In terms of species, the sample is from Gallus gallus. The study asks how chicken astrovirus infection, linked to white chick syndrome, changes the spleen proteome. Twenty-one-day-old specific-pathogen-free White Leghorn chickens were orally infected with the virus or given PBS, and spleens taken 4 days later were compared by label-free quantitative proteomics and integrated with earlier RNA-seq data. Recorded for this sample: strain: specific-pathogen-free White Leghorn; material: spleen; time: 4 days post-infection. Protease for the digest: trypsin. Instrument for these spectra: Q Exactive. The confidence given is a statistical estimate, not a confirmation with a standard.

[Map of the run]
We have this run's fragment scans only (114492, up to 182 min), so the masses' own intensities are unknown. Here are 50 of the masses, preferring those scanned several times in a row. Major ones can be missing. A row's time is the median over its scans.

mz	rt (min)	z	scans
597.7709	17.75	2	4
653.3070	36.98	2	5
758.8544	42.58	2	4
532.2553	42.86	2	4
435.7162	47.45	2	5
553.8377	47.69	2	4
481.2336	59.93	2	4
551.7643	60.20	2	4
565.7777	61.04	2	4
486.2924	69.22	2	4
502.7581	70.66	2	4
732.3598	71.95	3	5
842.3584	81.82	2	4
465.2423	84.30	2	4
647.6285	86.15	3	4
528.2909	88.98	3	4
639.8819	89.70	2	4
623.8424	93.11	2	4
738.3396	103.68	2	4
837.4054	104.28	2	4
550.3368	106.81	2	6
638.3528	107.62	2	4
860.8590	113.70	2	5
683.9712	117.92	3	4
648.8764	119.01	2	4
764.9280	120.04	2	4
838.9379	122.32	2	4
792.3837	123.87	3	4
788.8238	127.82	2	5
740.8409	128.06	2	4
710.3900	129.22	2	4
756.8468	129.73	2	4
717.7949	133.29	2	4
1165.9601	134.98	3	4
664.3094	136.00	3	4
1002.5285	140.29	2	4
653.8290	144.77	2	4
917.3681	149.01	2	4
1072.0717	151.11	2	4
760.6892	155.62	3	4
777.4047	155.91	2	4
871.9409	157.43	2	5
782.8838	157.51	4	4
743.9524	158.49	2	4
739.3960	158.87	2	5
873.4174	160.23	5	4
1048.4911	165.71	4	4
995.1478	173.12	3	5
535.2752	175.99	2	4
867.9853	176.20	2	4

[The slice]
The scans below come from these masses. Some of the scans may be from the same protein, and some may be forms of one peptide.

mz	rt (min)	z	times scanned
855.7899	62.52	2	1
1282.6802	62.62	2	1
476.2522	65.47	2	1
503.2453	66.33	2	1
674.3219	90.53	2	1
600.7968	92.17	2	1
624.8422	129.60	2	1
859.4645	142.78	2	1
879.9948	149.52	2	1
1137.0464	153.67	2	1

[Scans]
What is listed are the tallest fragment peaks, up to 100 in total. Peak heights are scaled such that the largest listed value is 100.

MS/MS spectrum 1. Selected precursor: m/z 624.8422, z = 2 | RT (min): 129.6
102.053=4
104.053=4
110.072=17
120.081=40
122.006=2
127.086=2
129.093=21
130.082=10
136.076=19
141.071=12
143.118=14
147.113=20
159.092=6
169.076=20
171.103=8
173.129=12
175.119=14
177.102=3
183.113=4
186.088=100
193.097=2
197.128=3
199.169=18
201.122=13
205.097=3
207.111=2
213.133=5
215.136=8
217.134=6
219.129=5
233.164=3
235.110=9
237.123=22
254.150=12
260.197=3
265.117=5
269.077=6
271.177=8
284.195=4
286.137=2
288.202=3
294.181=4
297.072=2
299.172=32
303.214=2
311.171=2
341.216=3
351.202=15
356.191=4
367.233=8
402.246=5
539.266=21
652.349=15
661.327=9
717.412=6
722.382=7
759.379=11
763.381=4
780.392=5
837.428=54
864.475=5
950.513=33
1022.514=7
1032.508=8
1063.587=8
Labelled peaks: 147.113 y1 +K, 294.181 y2 +F, 351.202 y3 +G, 539.266 y5 +GM, 652.349 y6 +L, 837.428 y8 +GQ, 950.513 y9 +L, 1063.587 y10 +L, 186.088 b2 +AN, 299.172 b3 +L, 763.381 y7-NH3, 271.177 a3, 177.102 internal-GF-CO, 205.097 internal-GF, 284.195 internal-LLG, 341.216 internal-NLL, 356.191 internal-GQLG, 104.053 imm(M), 120.081 imm(F)
Candidate sequences:
1. ANLLGQLGMGFK 99%

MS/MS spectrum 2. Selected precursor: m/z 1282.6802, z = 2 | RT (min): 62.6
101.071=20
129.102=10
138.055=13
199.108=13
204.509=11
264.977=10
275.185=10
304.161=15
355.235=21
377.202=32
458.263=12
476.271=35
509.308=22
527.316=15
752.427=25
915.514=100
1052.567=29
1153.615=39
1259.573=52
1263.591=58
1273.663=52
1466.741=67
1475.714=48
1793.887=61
Labelled peaks: 377.202 y3 +TEK, 476.271 y4 +V, 915.514 y9, 1052.567 y10 +H, 1153.615 y11 +T, 1466.741 y15, 1793.887 y18 +AQQ, 355.235 b3 +LLQ, 527.316 b5 +TA, 129.102 y1-H2O, 458.263 y4-H2O, 509.308 b5-H2O, 752.427 b8-H2O, 1273.663 p-NH3++, 199.108 internal-PT, 101.071 imm(Q)
Candidate sequences:
1. LLQTAATAAQQGGQATHPTAAVVTEK selected as M+1 90%

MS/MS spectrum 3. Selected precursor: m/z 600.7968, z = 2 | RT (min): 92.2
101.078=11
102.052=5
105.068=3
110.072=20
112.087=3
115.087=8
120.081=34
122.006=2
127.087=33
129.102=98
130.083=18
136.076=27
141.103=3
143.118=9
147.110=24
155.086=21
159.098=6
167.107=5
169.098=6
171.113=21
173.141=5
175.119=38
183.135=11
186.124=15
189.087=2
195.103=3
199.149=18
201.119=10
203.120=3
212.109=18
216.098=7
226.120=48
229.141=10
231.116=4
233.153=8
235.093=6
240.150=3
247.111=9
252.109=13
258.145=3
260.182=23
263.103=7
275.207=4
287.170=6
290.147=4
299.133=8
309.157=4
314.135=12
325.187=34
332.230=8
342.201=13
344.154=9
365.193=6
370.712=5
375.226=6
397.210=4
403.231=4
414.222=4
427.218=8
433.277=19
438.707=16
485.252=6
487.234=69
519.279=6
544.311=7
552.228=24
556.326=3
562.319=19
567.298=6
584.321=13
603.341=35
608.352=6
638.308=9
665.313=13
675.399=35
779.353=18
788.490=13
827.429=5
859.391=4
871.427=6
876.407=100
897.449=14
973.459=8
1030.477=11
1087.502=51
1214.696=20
Labelled peaks: 175.119 y1 +R, 290.147 y2 +D, 403.231 y3 +L, 552.228 y4 +C(mmts), 665.313 y5 +I, 779.353 y6 +N, 876.407 y7 +P, 438.707 y7++, 973.459 y8 +P, 487.234 y8++, 1030.477 y9 +G, 1087.502 y10 +G, 171.113 b2 +IG, 325.187 b4 +GP, 143.118 a2, 309.157 internal-PPN, 112.087 imm(R-NH3)
Candidate sequences:
1. IGGPPNIC(mmts)LDR 99%

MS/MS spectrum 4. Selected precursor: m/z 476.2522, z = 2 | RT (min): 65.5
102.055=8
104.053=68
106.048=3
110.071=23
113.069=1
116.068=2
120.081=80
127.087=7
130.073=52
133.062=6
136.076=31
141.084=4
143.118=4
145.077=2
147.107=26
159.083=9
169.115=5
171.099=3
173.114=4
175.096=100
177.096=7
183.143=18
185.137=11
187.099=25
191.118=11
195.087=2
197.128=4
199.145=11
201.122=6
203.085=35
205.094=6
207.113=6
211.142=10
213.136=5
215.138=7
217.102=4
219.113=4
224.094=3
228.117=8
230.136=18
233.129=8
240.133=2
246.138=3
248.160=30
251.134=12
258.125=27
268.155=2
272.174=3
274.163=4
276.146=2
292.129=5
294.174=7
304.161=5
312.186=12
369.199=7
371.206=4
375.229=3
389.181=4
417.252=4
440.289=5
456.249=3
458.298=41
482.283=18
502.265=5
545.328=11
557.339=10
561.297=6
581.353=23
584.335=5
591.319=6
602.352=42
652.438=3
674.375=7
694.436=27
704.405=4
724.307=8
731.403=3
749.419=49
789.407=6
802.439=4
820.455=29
Labelled peaks: 248.160 y2 +TK, 458.298 y4 +PI, 545.328 y5 +S, 602.352 y6 +G, 749.419 y7 +F, 820.455 y8 +A, 203.085 b2 +MA, 440.289 y4-H2O, 584.335 y6-H2O, 731.403 y7-H2O, 802.439 y8-H2O, 292.129 internal-FGS, 389.181 internal-FGSP, 104.053 imm(M), 120.081 imm(F)
Candidate sequences:
1. MAFGSPITK 99%

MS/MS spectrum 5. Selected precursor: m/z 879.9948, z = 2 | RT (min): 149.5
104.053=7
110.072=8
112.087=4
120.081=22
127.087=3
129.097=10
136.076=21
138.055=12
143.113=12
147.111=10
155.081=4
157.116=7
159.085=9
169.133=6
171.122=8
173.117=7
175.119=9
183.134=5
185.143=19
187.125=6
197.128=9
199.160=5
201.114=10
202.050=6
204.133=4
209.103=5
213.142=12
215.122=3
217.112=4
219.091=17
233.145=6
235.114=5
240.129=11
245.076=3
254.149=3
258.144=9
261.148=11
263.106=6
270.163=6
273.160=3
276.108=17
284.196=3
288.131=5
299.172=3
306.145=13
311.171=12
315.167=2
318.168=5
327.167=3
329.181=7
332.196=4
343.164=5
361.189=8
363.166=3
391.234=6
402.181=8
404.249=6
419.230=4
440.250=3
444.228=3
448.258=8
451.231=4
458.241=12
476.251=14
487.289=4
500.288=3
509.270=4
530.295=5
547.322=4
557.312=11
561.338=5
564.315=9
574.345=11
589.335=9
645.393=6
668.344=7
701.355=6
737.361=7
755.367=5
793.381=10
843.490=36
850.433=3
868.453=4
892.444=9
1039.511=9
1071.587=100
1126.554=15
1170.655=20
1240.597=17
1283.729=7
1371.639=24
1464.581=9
Labelled peaks: 147.111 y1 +K, 204.133 y2 +G, 404.249 y4 +SL, 574.345 y6 +GL, 645.393 y7 +A, 843.490 y9 +PT, 1071.587 y11 +PM, 1170.655 y12 +V, 1283.729 y13 +L, 258.144 b3 +GIS, 329.181 b4 +A, 476.251 b5 +F, 589.335 b6 +L, 311.171 b4-H2O, 458.241 b5-H2O, 561.338 a6, 306.145 internal-SAF, 327.167 internal-PTAG, 332.196 internal-AFL, 419.230 internal-ISAF, 440.250 internal-PTAGL, 104.053 imm(M), 120.081 imm(F)
Candidate sequences:
1. GISAFLVPMPTAGLSLGK 99%

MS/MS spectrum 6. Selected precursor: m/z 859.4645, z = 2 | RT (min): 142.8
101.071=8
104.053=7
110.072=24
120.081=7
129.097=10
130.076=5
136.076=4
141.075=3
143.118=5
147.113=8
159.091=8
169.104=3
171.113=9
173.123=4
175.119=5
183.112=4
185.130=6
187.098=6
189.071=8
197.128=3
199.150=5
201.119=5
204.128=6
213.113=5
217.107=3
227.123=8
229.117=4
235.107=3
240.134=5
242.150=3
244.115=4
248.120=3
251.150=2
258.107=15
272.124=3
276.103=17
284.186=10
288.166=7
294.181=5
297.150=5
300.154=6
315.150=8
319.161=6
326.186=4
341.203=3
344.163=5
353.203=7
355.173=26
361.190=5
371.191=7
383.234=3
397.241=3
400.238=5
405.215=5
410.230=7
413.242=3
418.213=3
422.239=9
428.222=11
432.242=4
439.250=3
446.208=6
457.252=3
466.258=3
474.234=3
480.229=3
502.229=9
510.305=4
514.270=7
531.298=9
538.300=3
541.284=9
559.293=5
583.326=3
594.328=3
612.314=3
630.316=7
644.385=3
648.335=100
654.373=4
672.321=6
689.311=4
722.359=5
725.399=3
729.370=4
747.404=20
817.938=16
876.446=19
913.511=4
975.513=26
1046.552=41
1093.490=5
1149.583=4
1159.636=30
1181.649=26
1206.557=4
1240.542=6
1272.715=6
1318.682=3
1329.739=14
Labelled peaks: 147.113 y1 +K, 294.181 y2 +F, 422.239 y3 +Q, 648.335 y5 +PE, 747.404 y6 +V, 876.446 y7 +E, 975.513 y8 +V, 1046.552 y9 +A, 1159.636 y10 +L, 1272.715 y11 +L, 1329.739 y12 +G, 189.071 b2 +MG, 276.103 b3 +S, 446.208 b5 +LG, 559.293 b6 +L, 405.215 y3-NH3, 541.284 b6-H2O, 654.373 b7-H2O, 725.399 b8-H2O, 418.213 a5, 531.298 a6, 143.118 internal-LG-CO, 171.113 internal-LG, 185.130 internal-LA, 197.128 internal-VP, 229.117 internal-VE, 258.107 internal-EQ, 300.154 internal-AVE, 413.242 internal-LAVE, 502.229 internal-PEQF, 101.071 imm(Q), 104.053 imm(M), 120.081 imm(F)
Candidate sequences:
1. MGSLGLLAVEVPEQFK 99%

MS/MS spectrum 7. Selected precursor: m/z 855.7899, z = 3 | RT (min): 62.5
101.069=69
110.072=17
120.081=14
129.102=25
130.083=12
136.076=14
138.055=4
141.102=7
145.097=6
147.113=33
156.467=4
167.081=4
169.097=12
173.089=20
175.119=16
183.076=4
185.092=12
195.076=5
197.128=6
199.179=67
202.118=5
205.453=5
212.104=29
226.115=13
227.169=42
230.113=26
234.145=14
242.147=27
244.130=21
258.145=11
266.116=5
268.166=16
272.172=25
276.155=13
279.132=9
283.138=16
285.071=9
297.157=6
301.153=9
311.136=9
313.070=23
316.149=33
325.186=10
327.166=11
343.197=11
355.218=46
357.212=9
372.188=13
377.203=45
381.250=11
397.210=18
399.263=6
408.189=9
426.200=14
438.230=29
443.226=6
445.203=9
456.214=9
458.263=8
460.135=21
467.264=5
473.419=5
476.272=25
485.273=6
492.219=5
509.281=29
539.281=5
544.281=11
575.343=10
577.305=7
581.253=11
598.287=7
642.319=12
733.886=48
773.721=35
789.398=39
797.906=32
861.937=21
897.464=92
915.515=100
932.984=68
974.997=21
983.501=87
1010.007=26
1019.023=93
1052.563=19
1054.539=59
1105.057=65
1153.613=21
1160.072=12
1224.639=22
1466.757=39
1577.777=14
Labelled peaks: 147.113 y1 +K, 276.155 y2 +E, 377.203 y3 +T, 476.272 y4 +V, 575.343 y5 +V, 915.515 y9, 458.263 y9++, 1052.563 y10 +H, 1153.613 y11 +T, 577.305 y11++, 1224.639 y12 +A, 1466.757 y15 +GGQ, 733.886 y15++, 797.906 y16++ +Q, 861.937 y17++ +Q, 897.464 y18++ +A, 932.984 y19++ +A, 983.501 y20++ +T, 1019.023 y21++ +A, 1054.539 y22++ +A, 1105.057 y23++ +T, 129.102 y1-H2O, 258.145 y2-H2O, 1577.777 y16-NH3, 789.398 y16-NH3++, 974.997 y20-NH3++, 1010.007 y21-H2O++, 1160.072 y24-H2O++, 199.179 a2, 202.118 internal-QT-CO, 212.104 internal-QT-H2O, 230.113 internal-QT, 244.130 internal-TAA, 283.138 internal-QTA-H2O, 301.153 internal-QTA, 325.186 internal-LQT-H2O, 343.197 internal-LQT, 372.188 internal-QTAA, 110.072 imm(H)
Candidate sequences:
1. LLQTAATAAQQGGQATHPTAAVVTEK selected as M+2 99%

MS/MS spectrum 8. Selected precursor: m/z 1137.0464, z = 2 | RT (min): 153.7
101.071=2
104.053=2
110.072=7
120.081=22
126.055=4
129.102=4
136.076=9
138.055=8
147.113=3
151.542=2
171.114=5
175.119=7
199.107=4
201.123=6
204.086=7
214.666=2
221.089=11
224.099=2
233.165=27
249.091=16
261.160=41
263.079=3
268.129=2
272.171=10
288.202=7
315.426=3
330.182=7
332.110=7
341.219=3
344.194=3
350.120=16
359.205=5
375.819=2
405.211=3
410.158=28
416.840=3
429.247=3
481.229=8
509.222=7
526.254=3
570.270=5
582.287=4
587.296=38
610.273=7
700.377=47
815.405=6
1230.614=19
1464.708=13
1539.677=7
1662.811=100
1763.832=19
Labelled peaks: 175.119 y1 +R, 272.171 y2 +P, 359.205 y3 +S, 587.296 y5 +PM, 700.377 y6 +L, 815.405 y7 +D, 1230.614 y11, 1464.708 y13 +SF, 1662.811 y15 +PT, 1763.832 y16 +T, 261.160 b2 +FI, 410.158 b3 +C(mmts), 509.222 b4 +V, 610.273 b5 +T, 570.270 y5-NH3, 233.165 a2, 481.229 a4, 171.114 internal-TP-CO, 199.107 internal-TP, 201.123 internal-VT, 332.110 internal-C(mmts)VT-H2O, 350.120 internal-C(mmts)VT, 104.053 imm(M), 120.081 imm(F)
Candidate sequences:
1. FIC(mmts)VTPTSFSNTIDLPMSPR selected as M+1 99%

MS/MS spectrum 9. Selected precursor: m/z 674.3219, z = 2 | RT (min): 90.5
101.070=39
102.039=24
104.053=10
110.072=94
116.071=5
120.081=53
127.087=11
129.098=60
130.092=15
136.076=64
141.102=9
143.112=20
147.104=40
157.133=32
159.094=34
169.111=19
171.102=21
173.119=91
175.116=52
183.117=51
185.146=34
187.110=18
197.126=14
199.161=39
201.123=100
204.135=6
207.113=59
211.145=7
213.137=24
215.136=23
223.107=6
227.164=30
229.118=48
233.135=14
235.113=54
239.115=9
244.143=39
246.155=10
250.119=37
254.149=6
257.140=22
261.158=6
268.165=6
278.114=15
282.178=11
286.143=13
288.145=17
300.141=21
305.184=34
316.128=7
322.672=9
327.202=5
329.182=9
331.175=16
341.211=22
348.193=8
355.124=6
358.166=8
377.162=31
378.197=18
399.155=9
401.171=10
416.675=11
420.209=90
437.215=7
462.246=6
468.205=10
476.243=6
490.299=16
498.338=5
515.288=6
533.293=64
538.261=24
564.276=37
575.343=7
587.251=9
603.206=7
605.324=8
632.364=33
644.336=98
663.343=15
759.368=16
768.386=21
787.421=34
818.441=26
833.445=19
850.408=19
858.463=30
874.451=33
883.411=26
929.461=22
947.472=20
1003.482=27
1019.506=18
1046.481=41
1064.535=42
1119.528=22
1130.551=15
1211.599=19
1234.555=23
Labelled peaks: 305.184 y3 +GTK, 420.209 y4 +N(deam), 533.293 y5 +L, 632.364 y6 +V, 818.441 y7 +W, 947.472 y8 +E, 1119.528 y10 +GD, 1234.555 y11 +D, 229.118 b2 +LD, 286.143 b3 +G, 401.171 b4 +D, 515.288 y5-H2O, 929.461 y8-H2O, 201.123 a2, 159.094 imm(W)
Candidate sequences:
1. LDGDEWVLN(deam)GTK 99%

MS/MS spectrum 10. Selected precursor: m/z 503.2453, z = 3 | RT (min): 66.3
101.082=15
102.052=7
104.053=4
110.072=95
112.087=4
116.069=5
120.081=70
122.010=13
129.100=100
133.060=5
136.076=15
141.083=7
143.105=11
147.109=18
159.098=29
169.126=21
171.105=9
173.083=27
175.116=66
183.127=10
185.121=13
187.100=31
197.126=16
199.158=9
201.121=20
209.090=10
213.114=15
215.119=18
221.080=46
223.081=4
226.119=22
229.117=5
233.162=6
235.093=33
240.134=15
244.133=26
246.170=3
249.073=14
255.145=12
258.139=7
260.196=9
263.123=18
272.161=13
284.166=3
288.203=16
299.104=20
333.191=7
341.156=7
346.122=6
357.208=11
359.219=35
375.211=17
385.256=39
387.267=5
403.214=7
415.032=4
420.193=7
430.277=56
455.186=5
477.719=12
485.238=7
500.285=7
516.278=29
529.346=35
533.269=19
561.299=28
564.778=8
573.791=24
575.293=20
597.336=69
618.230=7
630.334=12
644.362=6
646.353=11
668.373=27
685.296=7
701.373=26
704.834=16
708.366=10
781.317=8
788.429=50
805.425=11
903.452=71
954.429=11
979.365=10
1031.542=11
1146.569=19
Labelled peaks: 175.116 y1 +R, 288.203 y2 +L, 430.277 y4 +AA, 529.346 y5 +V, 788.429 y8 +SGD, 903.452 y9 +D, 1031.542 y10 +K, 516.278 y10++, 1146.569 y11 +D, 573.791 y11++, 630.334 y12++ +I, 704.834 y13++ +C(mmts), 249.073 b2 +VC(mmts), 221.080 a2, 112.087 imm(R-NH3)
Candidate sequences:
1. VC(mmts)IDKDSGDVAALR 99%

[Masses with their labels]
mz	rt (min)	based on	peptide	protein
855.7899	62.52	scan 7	LLQTAATAAQQGGQATHPTAAVVTEK selected as M+2	STAT3
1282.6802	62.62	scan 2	LLQTAATAAQQGGQATHPTAAVVTEK selected as M+1	STAT3
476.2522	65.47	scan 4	MAFGSPITK	ACADS
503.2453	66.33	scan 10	VC(mmts)IDKDSGDVAALR	STAT3
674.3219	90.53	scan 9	LDGDEWVLN(deam)GTK	ACADS
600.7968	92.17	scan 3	IGGPPNIC(mmts)LDR	STAT3
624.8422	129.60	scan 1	ANLLGQLGMGFK	ACADS
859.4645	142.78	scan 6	MGSLGLLAVEVPEQFK	ACADS
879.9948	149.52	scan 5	GISAFLVPMPTAGLSLGK	ACADS
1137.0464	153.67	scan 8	FIC(mmts)VTPTSFSNTIDLPMSPR selected as M+1	STAT3

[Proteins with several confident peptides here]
- Scans 1, 4, 5, 6 and 9: 5 peptides of Short-chain specific acyl-CoA dehydrogenase, mitochondrial (ACADS, Q5ZL56). These scans cover residues 78-93, 176-187, 213-230, 255-266 and 302-310 of its 416 residues.
- Scans 2, 3, 7, 8 and 10: 4 peptides of Signal transducer and activator of transcription 3 (STAT3, Q6DV79). These scans cover residues 115-140, 252-262, 366-379 and 711-730 of its 771 residues.